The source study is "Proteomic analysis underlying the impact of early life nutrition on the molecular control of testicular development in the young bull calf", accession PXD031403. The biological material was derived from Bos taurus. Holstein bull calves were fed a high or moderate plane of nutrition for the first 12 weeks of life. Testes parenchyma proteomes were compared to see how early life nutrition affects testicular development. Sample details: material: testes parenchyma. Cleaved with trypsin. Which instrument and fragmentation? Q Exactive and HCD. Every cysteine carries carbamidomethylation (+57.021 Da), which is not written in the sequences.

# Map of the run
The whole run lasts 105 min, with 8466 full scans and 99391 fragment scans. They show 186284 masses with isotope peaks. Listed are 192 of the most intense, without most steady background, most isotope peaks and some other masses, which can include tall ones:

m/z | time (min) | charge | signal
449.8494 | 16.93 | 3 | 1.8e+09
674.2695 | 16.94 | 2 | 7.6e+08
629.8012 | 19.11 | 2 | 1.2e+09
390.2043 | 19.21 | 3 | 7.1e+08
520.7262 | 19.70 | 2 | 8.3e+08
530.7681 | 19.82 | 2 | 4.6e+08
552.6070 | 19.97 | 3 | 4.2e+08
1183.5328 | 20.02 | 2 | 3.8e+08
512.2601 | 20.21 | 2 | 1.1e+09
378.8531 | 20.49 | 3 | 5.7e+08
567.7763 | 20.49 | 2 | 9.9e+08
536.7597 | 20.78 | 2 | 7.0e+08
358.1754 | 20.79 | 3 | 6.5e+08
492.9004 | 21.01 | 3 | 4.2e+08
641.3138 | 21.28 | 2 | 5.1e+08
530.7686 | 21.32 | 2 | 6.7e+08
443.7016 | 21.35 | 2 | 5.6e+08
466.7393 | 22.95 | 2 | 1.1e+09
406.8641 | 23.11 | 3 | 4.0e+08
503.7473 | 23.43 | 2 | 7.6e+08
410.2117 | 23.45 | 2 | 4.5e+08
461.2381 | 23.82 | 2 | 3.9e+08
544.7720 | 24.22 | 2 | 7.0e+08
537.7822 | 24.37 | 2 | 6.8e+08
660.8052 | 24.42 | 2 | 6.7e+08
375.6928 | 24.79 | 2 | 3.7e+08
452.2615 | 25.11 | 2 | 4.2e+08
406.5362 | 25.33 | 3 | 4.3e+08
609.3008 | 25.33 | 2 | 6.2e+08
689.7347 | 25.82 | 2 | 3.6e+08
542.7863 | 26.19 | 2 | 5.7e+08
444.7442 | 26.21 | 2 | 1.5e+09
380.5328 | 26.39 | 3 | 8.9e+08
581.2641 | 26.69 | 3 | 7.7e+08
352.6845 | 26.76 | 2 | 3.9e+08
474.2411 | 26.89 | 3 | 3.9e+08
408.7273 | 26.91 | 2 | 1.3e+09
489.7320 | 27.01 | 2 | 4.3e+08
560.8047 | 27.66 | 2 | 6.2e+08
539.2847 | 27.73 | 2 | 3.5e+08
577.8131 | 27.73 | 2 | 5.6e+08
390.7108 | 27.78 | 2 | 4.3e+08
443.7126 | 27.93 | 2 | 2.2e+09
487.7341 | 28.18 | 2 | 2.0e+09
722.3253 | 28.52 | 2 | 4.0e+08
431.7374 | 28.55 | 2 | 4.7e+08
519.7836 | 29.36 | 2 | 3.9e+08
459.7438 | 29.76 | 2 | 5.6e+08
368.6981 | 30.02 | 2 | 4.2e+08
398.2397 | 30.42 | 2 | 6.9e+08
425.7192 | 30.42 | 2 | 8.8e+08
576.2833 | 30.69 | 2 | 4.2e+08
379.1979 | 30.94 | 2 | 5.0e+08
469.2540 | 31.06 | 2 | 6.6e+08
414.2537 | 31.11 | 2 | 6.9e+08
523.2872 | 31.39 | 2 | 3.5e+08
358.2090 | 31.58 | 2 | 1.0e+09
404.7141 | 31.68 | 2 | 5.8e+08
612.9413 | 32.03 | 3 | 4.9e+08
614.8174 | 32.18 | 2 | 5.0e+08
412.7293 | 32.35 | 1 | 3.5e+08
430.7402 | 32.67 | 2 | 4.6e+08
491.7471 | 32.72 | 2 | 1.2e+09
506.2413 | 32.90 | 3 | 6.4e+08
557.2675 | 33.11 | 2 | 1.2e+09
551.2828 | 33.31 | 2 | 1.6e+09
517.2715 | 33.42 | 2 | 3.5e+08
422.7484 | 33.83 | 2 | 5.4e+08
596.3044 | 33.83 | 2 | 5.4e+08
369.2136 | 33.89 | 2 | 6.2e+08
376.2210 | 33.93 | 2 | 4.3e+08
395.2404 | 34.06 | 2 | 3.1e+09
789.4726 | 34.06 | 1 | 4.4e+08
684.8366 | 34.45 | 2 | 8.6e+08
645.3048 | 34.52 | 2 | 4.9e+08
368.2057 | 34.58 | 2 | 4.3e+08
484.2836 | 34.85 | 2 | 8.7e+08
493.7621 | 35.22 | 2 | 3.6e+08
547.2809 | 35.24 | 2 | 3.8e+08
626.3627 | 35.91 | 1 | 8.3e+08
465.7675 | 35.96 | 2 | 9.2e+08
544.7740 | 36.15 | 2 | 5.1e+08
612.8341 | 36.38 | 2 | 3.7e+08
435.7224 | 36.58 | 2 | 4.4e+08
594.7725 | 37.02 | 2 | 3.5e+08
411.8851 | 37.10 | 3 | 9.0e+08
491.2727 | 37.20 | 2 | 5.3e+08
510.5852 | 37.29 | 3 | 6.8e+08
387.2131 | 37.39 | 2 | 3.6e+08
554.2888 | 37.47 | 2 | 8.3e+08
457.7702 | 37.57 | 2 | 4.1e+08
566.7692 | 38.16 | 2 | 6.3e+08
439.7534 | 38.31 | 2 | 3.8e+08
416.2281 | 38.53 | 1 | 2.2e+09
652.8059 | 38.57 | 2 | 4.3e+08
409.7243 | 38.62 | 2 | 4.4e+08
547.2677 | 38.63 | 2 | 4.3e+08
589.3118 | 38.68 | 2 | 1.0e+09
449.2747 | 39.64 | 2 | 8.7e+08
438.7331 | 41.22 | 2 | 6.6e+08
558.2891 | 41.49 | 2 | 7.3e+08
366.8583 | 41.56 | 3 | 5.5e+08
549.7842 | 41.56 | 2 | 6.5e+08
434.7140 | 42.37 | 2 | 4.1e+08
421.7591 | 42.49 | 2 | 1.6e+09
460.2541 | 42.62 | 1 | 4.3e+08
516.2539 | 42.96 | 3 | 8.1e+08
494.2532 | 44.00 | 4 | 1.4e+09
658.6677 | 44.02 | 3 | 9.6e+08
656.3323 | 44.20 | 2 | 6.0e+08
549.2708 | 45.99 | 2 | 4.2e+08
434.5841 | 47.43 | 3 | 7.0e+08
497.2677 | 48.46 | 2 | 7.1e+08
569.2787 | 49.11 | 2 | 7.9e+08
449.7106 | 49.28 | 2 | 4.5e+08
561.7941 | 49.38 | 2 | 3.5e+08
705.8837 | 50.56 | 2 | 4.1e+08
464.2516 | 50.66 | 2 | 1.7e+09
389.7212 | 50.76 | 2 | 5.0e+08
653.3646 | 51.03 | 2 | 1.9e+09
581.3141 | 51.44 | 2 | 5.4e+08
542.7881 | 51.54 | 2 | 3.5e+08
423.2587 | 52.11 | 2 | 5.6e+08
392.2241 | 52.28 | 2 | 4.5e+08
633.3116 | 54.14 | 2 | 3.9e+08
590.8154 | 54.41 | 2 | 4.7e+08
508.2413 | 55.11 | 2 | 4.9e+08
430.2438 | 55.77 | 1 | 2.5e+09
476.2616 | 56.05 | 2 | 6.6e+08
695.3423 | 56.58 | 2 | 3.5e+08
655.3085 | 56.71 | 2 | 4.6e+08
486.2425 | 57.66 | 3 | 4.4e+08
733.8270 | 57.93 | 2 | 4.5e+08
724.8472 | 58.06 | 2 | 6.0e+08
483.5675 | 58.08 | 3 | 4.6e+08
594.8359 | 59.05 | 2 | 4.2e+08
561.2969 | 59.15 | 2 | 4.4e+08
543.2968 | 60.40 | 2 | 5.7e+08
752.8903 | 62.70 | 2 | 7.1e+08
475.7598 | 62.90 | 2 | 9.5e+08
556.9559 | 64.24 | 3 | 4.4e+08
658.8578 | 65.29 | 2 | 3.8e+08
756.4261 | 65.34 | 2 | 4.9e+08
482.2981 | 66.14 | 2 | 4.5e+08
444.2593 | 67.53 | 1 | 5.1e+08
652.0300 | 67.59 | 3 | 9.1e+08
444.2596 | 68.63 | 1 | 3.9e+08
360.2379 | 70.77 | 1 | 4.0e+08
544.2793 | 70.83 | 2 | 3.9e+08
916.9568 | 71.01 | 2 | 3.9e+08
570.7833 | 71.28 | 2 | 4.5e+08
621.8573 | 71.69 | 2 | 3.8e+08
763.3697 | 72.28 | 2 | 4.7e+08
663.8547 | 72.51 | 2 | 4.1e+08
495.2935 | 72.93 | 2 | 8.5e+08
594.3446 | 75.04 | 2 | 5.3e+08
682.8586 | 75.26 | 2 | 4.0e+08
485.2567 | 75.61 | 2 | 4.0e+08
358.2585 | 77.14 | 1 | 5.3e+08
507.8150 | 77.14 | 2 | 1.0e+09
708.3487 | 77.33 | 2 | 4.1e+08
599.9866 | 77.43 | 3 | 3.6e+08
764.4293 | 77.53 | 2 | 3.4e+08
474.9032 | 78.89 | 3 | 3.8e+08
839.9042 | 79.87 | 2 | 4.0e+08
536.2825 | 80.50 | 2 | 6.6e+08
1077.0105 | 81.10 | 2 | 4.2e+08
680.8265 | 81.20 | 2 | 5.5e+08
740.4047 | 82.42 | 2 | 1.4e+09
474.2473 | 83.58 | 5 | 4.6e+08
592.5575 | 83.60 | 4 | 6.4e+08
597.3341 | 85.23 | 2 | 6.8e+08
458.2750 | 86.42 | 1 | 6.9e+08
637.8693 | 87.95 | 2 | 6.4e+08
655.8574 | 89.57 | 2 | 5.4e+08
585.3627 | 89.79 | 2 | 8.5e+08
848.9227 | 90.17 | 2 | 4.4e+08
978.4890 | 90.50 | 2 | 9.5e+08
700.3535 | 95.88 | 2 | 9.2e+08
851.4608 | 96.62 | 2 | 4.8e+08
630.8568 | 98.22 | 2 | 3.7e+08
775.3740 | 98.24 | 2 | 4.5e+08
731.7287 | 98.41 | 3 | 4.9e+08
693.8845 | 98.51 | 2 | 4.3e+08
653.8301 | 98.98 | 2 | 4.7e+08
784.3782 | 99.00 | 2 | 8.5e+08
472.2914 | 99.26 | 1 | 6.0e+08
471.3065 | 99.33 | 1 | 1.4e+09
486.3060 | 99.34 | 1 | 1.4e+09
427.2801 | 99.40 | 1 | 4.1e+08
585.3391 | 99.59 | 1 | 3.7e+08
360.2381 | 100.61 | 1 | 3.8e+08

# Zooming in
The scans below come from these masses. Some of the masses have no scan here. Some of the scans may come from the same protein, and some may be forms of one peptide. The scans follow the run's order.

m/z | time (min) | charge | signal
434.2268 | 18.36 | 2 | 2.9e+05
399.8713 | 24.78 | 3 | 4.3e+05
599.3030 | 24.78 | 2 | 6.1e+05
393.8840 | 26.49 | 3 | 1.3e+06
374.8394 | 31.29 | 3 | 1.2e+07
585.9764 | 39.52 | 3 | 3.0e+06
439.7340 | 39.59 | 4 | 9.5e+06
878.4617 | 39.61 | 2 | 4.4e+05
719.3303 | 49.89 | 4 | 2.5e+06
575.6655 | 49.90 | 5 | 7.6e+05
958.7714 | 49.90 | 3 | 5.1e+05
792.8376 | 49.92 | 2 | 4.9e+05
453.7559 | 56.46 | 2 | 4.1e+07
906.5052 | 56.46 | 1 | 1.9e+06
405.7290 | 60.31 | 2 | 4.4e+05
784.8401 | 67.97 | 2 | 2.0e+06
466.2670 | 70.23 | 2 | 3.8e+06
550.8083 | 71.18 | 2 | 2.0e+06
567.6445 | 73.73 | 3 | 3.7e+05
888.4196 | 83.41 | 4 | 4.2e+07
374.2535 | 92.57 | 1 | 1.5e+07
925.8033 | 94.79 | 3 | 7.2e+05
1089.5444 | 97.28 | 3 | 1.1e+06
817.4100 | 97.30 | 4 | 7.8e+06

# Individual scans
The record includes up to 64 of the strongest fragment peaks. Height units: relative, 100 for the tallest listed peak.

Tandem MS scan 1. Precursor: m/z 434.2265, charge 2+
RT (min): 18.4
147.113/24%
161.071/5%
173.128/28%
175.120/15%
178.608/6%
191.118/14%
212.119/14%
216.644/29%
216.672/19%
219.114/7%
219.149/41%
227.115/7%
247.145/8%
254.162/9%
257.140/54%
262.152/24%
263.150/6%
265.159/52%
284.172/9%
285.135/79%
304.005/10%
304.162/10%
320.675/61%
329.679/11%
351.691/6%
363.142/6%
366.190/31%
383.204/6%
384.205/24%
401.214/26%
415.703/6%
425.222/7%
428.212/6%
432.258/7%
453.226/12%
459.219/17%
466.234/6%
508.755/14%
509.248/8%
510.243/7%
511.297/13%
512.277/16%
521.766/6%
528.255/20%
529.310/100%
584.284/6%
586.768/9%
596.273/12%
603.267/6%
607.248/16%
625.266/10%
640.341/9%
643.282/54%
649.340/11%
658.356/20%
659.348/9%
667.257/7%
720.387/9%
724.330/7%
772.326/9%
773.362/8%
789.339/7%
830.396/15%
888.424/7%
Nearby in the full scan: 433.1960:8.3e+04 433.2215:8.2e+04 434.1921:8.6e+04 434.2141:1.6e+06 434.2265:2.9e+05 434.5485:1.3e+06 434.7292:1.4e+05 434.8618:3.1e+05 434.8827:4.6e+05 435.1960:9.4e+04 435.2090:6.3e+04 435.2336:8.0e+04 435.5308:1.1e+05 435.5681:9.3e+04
Match: FADHLHK (high, 90%)
Source protein: Protein CASP (CUX1, A0AAA9SJ86)
Fragment matches: y1 = 147.113, a2 = 191.118, b2 = 219.114, y2 = 284.172, y6-H2O++ = 351.691, precursor-H2O++ = 425.222, b5 = 584.284, y5 = 649.340, y6 = 720.387

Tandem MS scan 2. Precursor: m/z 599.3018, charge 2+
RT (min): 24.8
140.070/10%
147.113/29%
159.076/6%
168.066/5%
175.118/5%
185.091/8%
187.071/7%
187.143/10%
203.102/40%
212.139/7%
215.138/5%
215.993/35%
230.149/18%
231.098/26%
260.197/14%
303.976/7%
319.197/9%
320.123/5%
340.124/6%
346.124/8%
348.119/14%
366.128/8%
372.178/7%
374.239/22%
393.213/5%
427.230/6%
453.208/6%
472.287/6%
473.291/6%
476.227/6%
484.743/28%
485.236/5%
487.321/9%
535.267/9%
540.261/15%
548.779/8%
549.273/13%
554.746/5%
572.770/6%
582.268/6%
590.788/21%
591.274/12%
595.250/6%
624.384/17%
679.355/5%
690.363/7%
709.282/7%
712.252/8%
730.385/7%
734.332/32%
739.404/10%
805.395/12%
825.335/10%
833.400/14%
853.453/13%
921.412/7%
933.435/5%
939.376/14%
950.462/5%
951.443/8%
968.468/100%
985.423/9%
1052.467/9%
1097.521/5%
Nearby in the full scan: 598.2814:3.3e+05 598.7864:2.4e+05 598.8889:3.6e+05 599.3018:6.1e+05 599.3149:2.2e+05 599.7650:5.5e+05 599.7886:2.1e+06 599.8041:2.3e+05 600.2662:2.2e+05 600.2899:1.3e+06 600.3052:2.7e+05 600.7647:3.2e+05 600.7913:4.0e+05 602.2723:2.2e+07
Match: TKYDEEITAK (very high, 98%)
Source protein: Protein CASP (CUX1, A0AAA9SJ86)
Fragment matches: y1 = 147.113, b2-H2O = 212.139, b2 = 230.149, y3 = 319.197, internal-EEI = 372.178, b3 = 393.213, y9-NH3++ = 540.261, y9++ = 548.779, precursor-NH3++ = 590.788, y6 = 690.363, y7 = 805.395

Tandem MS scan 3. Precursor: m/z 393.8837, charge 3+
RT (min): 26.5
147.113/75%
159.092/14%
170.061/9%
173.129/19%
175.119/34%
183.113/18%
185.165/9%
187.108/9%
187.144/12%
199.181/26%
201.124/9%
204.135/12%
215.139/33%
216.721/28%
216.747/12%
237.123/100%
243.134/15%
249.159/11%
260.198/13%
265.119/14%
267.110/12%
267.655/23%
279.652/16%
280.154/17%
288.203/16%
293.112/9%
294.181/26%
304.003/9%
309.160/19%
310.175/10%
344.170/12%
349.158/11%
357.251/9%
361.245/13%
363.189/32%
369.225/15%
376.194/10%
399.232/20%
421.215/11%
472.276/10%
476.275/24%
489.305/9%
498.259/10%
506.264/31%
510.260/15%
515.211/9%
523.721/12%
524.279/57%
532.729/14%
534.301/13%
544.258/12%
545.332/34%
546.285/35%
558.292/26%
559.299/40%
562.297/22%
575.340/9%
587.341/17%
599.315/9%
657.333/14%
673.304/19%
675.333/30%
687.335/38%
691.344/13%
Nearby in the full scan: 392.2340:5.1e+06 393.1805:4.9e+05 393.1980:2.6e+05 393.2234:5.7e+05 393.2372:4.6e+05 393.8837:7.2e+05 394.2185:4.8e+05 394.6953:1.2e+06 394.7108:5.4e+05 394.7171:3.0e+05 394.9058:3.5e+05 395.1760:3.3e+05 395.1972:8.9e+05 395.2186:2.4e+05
Match: IREYEQTLK (high, 90%)
Source protein: Protein CASP (CUX1, A0AAA9SJ86)
Fragment matches: y1 = 147.113, y2 = 260.198, y3 = 361.245, b3 = 399.232, y4-NH3 = 472.276, y4 = 489.305, a4 = 534.301, b4 = 562.297, b5 = 691.344

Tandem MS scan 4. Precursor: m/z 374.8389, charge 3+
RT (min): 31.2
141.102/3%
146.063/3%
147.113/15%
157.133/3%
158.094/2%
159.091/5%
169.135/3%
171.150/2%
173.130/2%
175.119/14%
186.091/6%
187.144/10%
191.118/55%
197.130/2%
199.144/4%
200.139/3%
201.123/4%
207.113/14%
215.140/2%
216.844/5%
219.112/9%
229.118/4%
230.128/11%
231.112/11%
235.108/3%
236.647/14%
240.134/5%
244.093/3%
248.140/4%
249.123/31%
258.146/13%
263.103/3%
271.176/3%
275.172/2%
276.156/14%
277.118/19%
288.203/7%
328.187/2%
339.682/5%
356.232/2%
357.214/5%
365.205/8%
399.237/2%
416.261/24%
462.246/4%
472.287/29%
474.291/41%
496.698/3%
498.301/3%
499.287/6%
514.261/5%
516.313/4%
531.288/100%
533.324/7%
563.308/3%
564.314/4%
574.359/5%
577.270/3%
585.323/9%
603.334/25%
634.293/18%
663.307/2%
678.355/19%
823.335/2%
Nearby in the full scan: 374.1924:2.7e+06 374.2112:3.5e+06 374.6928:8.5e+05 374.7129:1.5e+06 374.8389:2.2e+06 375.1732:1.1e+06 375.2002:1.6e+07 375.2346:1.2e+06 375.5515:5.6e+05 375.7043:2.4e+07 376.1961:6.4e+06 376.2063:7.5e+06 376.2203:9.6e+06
Match: LWCTYHDK (low, 55%) or MLQDGCELR picked at isotope +1 (very low, 10%) or another sequence or form (very low, 35%)
More than one peptide fits the precursor and some of the fragments.
Source protein: Aldo-keto reductase family 1 member B1 (AKR1B1, P16116), if the peptide is right
Fragment matches for the first candidate: y1 = 147.113, immonium W = 159.091, y7-NH3++ = 496.698, y5 = 663.307, y6 = 823.335

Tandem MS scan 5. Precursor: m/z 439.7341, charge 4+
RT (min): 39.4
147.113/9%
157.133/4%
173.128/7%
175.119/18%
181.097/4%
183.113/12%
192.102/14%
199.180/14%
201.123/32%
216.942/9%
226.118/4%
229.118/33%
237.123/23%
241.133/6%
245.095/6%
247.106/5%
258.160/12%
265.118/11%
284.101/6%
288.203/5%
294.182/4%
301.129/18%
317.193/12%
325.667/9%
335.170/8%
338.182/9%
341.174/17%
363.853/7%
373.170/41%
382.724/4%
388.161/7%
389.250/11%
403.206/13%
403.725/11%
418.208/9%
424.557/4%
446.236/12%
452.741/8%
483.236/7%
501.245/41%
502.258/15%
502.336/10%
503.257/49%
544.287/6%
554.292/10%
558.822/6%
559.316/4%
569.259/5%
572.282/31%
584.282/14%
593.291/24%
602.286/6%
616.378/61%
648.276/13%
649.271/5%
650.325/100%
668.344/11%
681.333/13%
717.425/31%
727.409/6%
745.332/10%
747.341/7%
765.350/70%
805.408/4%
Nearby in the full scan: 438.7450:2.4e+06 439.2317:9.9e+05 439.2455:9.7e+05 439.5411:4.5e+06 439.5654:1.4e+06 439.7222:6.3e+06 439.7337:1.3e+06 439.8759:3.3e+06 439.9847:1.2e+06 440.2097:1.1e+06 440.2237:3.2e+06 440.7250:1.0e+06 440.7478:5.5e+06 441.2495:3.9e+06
Match: VPDQEALVVHHENIR (very high, 99%)
Source protein: Medium-chain acyl-CoA ligase ACSF2, mitochondrial (ACSF2, Q17QJ1)
Fragment matches: y1 = 175.119, y2 = 288.203, y5-H2O++ = 325.667, y6++ = 403.206, y7++ = 452.741, y9++ = 558.822, b5 = 569.259, y5 = 668.344, y6 = 805.408
Probably co-isolated: YHSLAPM(ox)YYR/3 at m/z 439.54, with b2 = 301.129, y2 = 338.182, b3 = 388.161, b4 = 501.245, b5 = 572.282, y5 = 745.332

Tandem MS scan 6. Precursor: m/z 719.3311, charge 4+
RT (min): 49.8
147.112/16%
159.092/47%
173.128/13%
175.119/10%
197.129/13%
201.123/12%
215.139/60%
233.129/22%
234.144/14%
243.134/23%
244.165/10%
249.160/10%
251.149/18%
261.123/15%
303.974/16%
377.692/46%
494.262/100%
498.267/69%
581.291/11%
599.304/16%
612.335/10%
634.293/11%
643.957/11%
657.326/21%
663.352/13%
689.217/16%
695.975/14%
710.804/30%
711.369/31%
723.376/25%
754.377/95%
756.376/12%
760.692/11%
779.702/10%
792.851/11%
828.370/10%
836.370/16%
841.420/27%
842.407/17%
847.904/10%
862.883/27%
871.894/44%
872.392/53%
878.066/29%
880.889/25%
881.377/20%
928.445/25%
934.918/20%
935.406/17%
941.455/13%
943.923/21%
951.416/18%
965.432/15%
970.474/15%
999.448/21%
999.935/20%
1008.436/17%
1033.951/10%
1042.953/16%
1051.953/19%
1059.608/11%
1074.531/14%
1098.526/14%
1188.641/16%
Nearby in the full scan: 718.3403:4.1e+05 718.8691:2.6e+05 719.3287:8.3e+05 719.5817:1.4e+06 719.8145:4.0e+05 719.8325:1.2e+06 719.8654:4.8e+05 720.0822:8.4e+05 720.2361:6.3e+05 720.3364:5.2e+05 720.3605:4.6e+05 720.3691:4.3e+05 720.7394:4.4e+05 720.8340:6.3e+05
Match: EIIQDGREEEHHESAWSSPYPYSK (high, 90%)
Source protein: 3 beta-hydroxysteroid dehydrogenase/Delta 5-->4-isomerase (HSD3B, P14893)
Fragment matches: y1 = 147.112, immonium W = 159.092, a2 = 215.139, internal-PY-CO = 233.129, y2 = 234.144, b2 = 243.134, internal-PY = 261.123, y6++ = 377.692, y4 = 494.262, b5-H2O = 581.291, b5 = 599.304, y5 = 657.326, y6 = 754.377, b13-H2O++ = 792.851, b14-H2O++ = 836.370, y7 = 841.420, b15-H2O++ = 871.894, b15-NH3++ = 872.392, y22+++ = 878.066, b15++ = 880.889, y8 = 928.445, b16-NH3++ = 965.432, b17-H2O++ = 1008.436, b18-H2O++ = 1051.953

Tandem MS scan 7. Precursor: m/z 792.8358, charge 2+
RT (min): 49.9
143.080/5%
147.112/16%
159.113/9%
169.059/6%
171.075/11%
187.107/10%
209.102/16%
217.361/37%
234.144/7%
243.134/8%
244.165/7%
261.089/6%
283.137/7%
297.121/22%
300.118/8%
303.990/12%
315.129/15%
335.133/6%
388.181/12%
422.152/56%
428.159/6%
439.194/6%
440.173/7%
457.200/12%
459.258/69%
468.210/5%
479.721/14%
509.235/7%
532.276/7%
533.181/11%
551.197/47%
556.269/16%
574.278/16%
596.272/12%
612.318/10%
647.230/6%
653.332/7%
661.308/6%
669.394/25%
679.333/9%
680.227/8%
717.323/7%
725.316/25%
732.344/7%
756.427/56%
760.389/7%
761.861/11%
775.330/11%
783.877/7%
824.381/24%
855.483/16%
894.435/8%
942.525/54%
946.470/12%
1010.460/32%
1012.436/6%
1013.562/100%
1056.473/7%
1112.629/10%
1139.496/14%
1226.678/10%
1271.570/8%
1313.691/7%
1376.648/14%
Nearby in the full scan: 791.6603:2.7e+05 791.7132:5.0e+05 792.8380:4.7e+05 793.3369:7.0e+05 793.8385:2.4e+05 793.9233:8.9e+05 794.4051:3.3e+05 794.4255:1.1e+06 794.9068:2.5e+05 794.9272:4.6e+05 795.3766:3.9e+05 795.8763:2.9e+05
Match: EGQMEWVEGAM(ox)SSK (very high, 99%)
Source protein: Thyroxine-binding globulin (SERPINA7, Q9TT36)
Fragment matches: y1 = 147.112, b2-H2O = 169.059, y2 = 234.144, b3-H2O = 297.121, b3 = 315.129, b4-H2O = 428.159, y4 = 468.210, y6 = 596.272, y7 = 725.316, y8 = 824.381, y9 = 1010.460, y10 = 1139.496

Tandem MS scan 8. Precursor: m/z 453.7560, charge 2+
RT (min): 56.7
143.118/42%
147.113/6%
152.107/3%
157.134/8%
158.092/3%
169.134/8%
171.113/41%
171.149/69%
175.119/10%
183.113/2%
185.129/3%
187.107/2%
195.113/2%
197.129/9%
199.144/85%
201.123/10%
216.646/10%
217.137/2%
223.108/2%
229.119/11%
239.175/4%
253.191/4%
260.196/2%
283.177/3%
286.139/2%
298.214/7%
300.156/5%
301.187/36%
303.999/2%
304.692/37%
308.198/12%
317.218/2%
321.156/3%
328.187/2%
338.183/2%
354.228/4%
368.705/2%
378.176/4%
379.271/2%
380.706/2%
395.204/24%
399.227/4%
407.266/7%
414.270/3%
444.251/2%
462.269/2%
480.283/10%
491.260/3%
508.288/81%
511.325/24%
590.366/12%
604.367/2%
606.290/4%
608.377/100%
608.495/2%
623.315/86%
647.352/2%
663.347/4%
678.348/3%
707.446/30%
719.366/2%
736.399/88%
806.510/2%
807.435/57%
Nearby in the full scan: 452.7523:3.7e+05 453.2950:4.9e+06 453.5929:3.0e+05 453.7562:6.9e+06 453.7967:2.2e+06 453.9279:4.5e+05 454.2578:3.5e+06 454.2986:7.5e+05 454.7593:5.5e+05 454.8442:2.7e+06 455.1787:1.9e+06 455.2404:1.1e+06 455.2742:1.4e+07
Match: VAIDLGYR (very high, 99%)
Source protein: Aldo-keto reductase family 1 member B1 (AKR1B1, P16116)
Fragment matches: a2 = 143.118, internal-AI-CO = 157.134, y1-NH3 = 158.092, b2 = 171.113, y1 = 175.119, internal-AI = 185.129, internal-ID-CO = 201.123, internal-ID = 229.119, internal-DLG = 286.139, internal-AID = 300.156, y2-NH3 = 321.156, y2 = 338.183, y6++ = 368.705, y3-NH3 = 378.176, y3 = 395.204, b4 = 399.227, y4-NH3 = 491.260, y4 = 508.288, y5-NH3 = 606.290, y5 = 623.315, y6-NH3 = 719.366, y6 = 736.399, y7 = 807.435
Probably co-isolated: VVVPPLPGK/2 at m/z 453.29, with y1 = 147.113, b2 = 199.144, b3 = 298.214, y3 = 301.187, y4 = 414.270, y5 = 511.325, y6 = 608.377, y7 = 707.446, y8 = 806.510

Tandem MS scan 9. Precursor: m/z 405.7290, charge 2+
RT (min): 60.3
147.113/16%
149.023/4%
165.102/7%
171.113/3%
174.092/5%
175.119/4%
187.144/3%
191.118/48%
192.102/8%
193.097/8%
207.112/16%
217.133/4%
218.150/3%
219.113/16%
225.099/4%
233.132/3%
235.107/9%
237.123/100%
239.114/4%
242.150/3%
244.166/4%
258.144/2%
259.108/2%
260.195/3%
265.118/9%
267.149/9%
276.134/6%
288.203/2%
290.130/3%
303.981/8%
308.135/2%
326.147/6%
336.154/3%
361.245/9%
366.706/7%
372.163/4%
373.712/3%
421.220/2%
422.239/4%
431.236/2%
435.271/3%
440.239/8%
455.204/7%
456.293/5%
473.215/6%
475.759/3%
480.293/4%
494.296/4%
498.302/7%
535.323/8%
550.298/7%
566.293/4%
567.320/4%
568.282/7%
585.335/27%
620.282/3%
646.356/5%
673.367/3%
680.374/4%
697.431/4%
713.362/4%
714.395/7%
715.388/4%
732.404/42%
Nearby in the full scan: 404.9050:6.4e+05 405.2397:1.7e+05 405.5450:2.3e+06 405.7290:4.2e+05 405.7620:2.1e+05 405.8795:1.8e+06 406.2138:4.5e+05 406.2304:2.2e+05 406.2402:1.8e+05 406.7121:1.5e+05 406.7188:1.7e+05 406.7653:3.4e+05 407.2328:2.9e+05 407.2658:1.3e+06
Match: FIQAFGK (high, 90%)
Source protein: DNA-dependent protein kinase catalytic subunit (PRKDC, E1BLB6)
Fragment matches: y1 = 147.113, y4 = 422.239, y5 = 550.298, y6-NH3 = 646.356
Probably co-isolated: TYAFFSHTIK/3 at m/z 405.54, with y2 = 260.195, b2 = 265.118, b3 = 336.154, y3 = 361.245, y4 = 498.302, y5 = 585.335, y6 = 732.404

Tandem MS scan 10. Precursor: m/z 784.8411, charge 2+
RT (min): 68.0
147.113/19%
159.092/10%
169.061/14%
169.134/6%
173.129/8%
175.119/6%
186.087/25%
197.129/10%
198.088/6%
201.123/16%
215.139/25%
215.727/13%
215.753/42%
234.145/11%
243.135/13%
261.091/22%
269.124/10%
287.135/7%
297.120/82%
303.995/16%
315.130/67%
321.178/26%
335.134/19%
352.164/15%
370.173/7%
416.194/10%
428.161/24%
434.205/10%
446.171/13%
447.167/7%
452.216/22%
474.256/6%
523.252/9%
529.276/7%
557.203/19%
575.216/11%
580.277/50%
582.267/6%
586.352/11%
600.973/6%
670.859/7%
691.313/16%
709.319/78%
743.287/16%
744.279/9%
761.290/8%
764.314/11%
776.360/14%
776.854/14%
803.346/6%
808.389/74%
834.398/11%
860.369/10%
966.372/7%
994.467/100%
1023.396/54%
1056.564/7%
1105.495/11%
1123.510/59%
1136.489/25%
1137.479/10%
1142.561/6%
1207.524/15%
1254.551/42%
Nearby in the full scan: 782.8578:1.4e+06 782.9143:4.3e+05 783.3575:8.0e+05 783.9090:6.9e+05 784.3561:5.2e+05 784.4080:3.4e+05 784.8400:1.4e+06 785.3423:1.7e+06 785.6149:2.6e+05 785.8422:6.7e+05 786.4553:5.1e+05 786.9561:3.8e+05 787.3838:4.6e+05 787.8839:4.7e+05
Compared with scan 7, the neutral mass is about 15.99 Da lighter. The peaks in common include that scan's b3, y1 and y2. Shifted by that mass: that scan's y4 to 452.216, y6 to 580.277, y7 to 709.319, y8 to 808.389, y9 to 994.467.
Match: EGQMEWVEGAMSSK (very high, 99%)
Source protein: Thyroxine-binding globulin (SERPINA7, Q9TT36)
Fragment matches: y1 = 147.113, immonium W = 159.092, b2-H2O = 169.061, internal-GQ = 186.087, y2 = 234.145, internal-ME = 261.091, a3 = 287.135, b3-H2O = 297.120, b3 = 315.130, y3 = 321.178, b4-H2O = 428.161, y4-H2O = 434.205, b4 = 446.171, internal-MEW = 447.167, y4 = 452.216, y5 = 523.252, b5-H2O = 557.203, b5 = 575.216, y6 = 580.277, y7-H2O = 691.313, y7 = 709.319, b6-H2O = 743.287, b6 = 761.290, y8 = 808.389, b7 = 860.369, y9 = 994.467, y10-H2O = 1105.495, y10 = 1123.510, y11 = 1254.551

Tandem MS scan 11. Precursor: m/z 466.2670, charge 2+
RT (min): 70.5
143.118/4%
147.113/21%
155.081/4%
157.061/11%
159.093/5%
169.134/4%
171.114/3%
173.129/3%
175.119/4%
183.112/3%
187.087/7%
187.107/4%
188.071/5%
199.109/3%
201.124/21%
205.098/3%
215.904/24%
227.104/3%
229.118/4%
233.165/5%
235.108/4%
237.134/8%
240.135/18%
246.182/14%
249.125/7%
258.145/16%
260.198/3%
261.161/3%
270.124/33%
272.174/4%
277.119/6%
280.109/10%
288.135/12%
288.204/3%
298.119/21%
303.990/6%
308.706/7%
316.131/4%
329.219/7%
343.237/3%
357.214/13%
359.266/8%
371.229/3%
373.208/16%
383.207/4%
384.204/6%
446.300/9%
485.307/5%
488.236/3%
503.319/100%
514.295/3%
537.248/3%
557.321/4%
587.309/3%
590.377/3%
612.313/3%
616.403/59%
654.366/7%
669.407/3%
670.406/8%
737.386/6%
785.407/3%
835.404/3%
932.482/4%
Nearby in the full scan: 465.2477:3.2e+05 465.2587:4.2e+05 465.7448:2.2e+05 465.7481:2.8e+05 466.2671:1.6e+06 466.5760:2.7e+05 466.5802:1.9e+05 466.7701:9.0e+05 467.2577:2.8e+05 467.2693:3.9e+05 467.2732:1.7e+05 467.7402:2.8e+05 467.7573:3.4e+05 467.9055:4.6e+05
Match: EWIGSLVK (very high, 99%)
Source protein: 3 beta-hydroxysteroid dehydrogenase/Delta 5-->4-isomerase (HSD3B, P14893)
Fragment matches: internal-IG-CO = 143.118, y1 = 147.113, immonium W = 159.093, internal-IG = 171.114, internal-SL-CO = 173.129, internal-SL-H2O = 183.112, internal-SL = 201.124, internal-IGS-H2O = 240.135, y2 = 246.182, internal-IGS = 258.145, a2 = 288.135, b2-H2O = 298.119, y6++ = 308.706, b2 = 316.131, internal-GSLV = 357.214, y3 = 359.266, internal-IGSL = 371.229, y4 = 446.300, y5-H2O = 485.307, y5 = 503.319, y6 = 616.403

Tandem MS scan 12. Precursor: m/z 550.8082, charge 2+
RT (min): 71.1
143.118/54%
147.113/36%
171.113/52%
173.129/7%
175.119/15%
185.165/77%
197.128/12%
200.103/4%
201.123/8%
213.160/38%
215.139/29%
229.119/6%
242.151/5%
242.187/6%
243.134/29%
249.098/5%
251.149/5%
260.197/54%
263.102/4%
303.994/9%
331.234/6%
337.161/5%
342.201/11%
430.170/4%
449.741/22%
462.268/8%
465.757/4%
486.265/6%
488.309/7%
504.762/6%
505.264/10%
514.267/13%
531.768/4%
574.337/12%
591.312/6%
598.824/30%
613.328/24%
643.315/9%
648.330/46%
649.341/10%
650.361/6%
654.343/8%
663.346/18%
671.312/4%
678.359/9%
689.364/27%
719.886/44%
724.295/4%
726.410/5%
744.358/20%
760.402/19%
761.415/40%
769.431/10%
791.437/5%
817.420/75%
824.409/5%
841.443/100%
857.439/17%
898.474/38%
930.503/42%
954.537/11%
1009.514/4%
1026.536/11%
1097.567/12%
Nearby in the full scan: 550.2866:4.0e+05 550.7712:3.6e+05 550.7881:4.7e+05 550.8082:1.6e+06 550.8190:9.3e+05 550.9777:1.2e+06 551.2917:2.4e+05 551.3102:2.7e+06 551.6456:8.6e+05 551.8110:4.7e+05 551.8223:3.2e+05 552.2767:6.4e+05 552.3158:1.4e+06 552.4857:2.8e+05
Match: AVLGAN(deam)GWALK (very high, 99%)
Source protein: 3 beta-hydroxysteroid dehydrogenase/Delta 5-->4-isomerase (HSD3B, P14893)
Fragment matches: a2 = 143.118, y1 = 147.113, b2 = 171.113, internal-LGA = 242.151, y2-H2O = 242.187, y2 = 260.197, y3 = 331.234, internal-AN(deam)GW = 430.170, y9++ = 465.757, y5 = 574.337, y6 = 689.364, y7 = 760.402, y8 = 817.420, y9 = 930.503

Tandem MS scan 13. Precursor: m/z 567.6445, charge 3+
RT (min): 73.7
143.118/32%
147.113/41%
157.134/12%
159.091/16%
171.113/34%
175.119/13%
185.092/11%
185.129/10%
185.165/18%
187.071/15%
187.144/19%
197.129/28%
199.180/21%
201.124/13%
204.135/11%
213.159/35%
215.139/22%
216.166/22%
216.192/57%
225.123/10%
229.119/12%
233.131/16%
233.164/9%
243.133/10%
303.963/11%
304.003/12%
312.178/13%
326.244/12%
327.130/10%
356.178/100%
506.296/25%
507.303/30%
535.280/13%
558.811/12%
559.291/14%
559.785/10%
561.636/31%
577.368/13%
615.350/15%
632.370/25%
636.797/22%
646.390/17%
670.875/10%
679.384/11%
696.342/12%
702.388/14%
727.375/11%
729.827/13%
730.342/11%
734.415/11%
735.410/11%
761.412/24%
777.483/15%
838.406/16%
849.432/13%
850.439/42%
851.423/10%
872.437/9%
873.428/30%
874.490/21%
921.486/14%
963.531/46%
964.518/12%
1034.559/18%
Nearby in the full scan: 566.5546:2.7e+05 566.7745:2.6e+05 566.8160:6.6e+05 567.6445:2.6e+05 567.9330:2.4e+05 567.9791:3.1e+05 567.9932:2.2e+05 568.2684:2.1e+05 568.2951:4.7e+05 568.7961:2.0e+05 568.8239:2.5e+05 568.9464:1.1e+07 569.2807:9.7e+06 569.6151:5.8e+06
Match: QSQQLELLESELRK (very high, 99%)
Source protein: Plexin-C1 (PLXNC1, A0A3Q1LTZ7)
Fragment matches: y1 = 147.113, b3-NH3 = 327.130, y9++ = 558.811, precursor-H2O+++ = 561.636, y10++ = 615.350, y5 = 632.370, y11-NH3++ = 670.875, y11++ = 679.384, b6-H2O = 696.342, y12-H2O++ = 734.415, y6 = 761.412, y7 = 874.490

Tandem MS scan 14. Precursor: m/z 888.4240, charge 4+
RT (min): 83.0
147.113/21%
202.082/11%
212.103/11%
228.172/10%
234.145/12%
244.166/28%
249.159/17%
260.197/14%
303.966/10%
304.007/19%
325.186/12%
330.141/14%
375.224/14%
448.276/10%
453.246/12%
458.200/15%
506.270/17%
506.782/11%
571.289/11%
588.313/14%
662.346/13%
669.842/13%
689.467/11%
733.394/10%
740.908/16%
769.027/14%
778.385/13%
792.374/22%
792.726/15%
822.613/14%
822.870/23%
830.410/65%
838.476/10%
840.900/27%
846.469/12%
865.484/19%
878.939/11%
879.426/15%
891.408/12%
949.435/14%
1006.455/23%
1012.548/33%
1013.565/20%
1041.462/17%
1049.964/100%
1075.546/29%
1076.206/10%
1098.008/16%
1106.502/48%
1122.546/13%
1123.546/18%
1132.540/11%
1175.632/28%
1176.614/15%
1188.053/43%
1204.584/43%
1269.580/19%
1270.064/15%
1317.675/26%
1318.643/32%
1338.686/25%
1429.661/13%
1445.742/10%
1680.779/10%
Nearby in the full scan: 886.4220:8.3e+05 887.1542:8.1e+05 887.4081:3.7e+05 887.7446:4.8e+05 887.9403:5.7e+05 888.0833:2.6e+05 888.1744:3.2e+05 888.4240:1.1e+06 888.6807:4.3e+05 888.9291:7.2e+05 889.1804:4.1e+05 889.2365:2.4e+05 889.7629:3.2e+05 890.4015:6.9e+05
Match: KVPNIQGQFYYISDDTPHQSYDDLNYTLSK picked at isotope +1 (high, 90%)
Source protein: 3 beta-hydroxysteroid dehydrogenase/Delta 5-->4-isomerase (HSD3B, P14893)
Fragment matches: y1 = 147.113, internal-PN = 212.103, b2 = 228.172, y2 = 234.145, internal-PNI = 325.186, y4 = 448.276, internal-PNIQ = 453.246, b9++ = 506.782, b10++ = 588.313, b11++ = 669.842, y13++ = 792.374, y7 = 838.476, y14++ = 840.900, b8 = 865.484, y15++ = 891.408, y17++ = 1006.455, b9 = 1012.548, y18-NH3++ = 1041.462, y18++ = 1049.964, y19-NH3++ = 1098.008, y19++ = 1106.502, b10 = 1175.632, y20++ = 1188.053, y21++ = 1269.580, b11 = 1338.686, y12-NH3 = 1429.661, y14 = 1680.779

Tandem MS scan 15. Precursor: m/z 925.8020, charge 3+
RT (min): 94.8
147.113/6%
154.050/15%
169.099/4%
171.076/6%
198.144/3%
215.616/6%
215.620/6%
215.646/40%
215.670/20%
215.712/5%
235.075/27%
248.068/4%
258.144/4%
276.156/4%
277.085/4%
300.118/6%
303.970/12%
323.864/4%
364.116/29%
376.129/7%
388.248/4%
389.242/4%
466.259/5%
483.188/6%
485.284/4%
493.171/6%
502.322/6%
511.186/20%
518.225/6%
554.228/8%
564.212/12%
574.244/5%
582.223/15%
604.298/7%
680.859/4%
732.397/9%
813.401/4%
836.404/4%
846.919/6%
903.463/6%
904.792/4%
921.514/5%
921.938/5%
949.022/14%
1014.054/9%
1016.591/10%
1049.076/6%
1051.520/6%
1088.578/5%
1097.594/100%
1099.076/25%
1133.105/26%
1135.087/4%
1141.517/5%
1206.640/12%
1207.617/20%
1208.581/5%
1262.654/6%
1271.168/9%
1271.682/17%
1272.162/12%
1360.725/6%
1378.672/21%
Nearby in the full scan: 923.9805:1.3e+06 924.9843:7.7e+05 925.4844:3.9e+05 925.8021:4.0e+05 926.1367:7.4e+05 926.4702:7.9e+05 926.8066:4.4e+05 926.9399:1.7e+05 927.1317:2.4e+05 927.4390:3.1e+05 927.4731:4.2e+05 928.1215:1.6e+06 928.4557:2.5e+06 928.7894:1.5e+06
Match: SM(ox)EFAPAEGAGTQDASRPLEVLLLEK (high, 90%)
Source protein: Protein CASP (CUX1, A0AAA9SJ86)
Fragment matches: y1 = 147.113, internal-AP = 169.099, b2-CH4SO = 171.076, b2 = 235.075, y2-H2O = 258.144, y2 = 276.156, internal-M(ox)E = 277.085, b3-CH4SO = 300.118, b3 = 364.116, y3 = 389.242, a4 = 483.188, b4-H2O = 493.171, y4 = 502.322, b4 = 511.186, b5-CH4SO = 518.225, a5 = 554.228, b5-H2O = 564.212, b5 = 582.223, y18++ = 949.022, y20++ = 1049.076, y21-H2O++ = 1088.578, y21++ = 1097.594, y22++ = 1133.105, y23++ = 1206.640, y24-NH3++ = 1262.654, y24++ = 1271.168

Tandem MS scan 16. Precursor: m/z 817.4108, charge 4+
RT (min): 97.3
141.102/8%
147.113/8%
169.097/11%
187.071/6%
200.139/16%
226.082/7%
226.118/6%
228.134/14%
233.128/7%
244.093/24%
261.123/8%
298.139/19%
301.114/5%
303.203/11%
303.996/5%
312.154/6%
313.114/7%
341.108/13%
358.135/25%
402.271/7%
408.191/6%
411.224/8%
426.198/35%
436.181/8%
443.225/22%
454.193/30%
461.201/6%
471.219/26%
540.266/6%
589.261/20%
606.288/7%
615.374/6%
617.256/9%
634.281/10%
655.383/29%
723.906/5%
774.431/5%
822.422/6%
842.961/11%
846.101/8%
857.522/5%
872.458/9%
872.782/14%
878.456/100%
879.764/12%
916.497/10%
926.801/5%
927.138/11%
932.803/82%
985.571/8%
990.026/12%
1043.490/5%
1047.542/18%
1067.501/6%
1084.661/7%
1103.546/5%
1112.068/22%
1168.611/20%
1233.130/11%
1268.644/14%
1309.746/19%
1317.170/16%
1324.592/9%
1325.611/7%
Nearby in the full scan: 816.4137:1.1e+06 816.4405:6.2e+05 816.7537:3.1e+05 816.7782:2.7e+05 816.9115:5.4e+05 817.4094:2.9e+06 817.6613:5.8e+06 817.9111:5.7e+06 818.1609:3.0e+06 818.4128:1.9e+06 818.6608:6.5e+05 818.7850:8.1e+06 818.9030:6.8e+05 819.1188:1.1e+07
Match: GGENIYPAELEDFFHTHPQVQEVQVVGVK (very high, 99%)
Source protein: Medium-chain acyl-CoA ligase ACSF2, mitochondrial (ACSF2, Q17QJ1)
Fragment matches: internal-PA-CO = 141.102, y1 = 147.113, internal-PA = 169.097, internal-GE = 187.071, internal-NI-CO = 200.139, b3-H2O = 226.082, internal-PQ = 226.118, internal-NI = 228.134, internal-YP-CO = 233.128, b3 = 244.093, internal-YP = 261.123, internal-PAE = 298.139, internal-GEN = 301.114, y3 = 303.203, b4-NH3 = 341.108, b4 = 358.135, y4 = 402.271, internal-PAEL = 411.224, a5 = 443.225, b5-NH3 = 454.193, internal-YPAE = 461.201, b5 = 471.219, internal-PAELE = 540.266, a6 = 606.288, b6-NH3 = 617.256, b6 = 634.281, y12++ = 655.383, y13++ = 723.906, y14++ = 774.431, y21+++ = 822.422, y15++ = 842.961, y22+++ = 846.101, y23+++ = 878.456, y16++ = 916.497, y24+++ = 932.803, y9 = 985.571, y17++ = 990.026, y18++ = 1047.542, y19-NH3++ = 1103.546, y19++ = 1112.068, y20++ = 1168.611, y21++ = 1233.130, y22++ = 1268.644, y12 = 1309.746, y23++ = 1317.170

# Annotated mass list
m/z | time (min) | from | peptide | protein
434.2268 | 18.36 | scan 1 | FADHLHK | CUX1
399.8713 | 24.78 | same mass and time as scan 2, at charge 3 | TKYDEEITAK | CUX1
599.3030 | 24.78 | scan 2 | TKYDEEITAK | CUX1
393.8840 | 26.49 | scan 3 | IREYEQTLK | CUX1
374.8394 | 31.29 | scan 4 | LWCTYHDK (uncertain) | AKR1B1, if the peptide is right
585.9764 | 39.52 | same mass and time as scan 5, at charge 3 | VPDQEALVVHHENIR | ACSF2
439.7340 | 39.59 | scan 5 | VPDQEALVVHHENIR | ACSF2
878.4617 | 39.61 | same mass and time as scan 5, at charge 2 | VPDQEALVVHHENIR | ACSF2
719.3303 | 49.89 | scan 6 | EIIQDGREEEHHESAWSSPYPYSK | HSD3B
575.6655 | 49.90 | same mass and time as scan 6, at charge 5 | EIIQDGREEEHHESAWSSPYPYSK | HSD3B
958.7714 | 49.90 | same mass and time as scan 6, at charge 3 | EIIQDGREEEHHESAWSSPYPYSK | HSD3B
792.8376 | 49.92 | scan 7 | EGQMEWVEGAM(ox)SSK | SERPINA7
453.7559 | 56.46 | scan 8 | VAIDLGYR | AKR1B1
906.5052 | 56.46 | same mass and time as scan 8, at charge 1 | VAIDLGYR | AKR1B1
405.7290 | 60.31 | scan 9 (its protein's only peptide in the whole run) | FIQAFGK | PRKDC (rests on one peptide)
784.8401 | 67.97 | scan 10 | EGQMEWVEGAMSSK | SERPINA7
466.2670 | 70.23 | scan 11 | EWIGSLVK | HSD3B
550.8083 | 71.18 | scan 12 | AVLGAN(deam)GWALK | HSD3B
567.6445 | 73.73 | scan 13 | QSQQLELLESELRK | PLXNC1
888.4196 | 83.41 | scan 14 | KVPNIQGQFYYISDDTPHQSYDDLNYTLSK picked at isotope +1 | HSD3B
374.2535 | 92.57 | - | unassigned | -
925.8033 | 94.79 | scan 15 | SM(ox)EFAPAEGAGTQDASRPLEVLLLEK | CUX1
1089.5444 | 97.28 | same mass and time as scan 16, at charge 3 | GGENIYPAELEDFFHTHPQVQEVQVVGVK | ACSF2
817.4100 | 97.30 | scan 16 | GGENIYPAELEDFFHTHPQVQEVQVVGVK | ACSF2

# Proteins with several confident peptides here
- Scans 1, 2, 3 and 15: 4 peptides of Protein CASP (CUX1, A0AAA9SJ86). These scans cover residues 246-254, 316-325, 463-488 and 745-751 of its 766 residues.
- Scans 5 and 16: 2 peptides of Medium-chain acyl-CoA ligase ACSF2, mitochondrial (ACSF2, Q17QJ1). These scans cover residues 85-99 and 516-544 of its 615 residues.
- Scans 6, 11, 12 and 14: 4 peptides of 3 beta-hydroxysteroid dehydrogenase/Delta 5-->4-isomerase (HSD3B, P14893). These scans cover residues 136-159, 165-175, 245-274 and 355-362 of its 373 residues.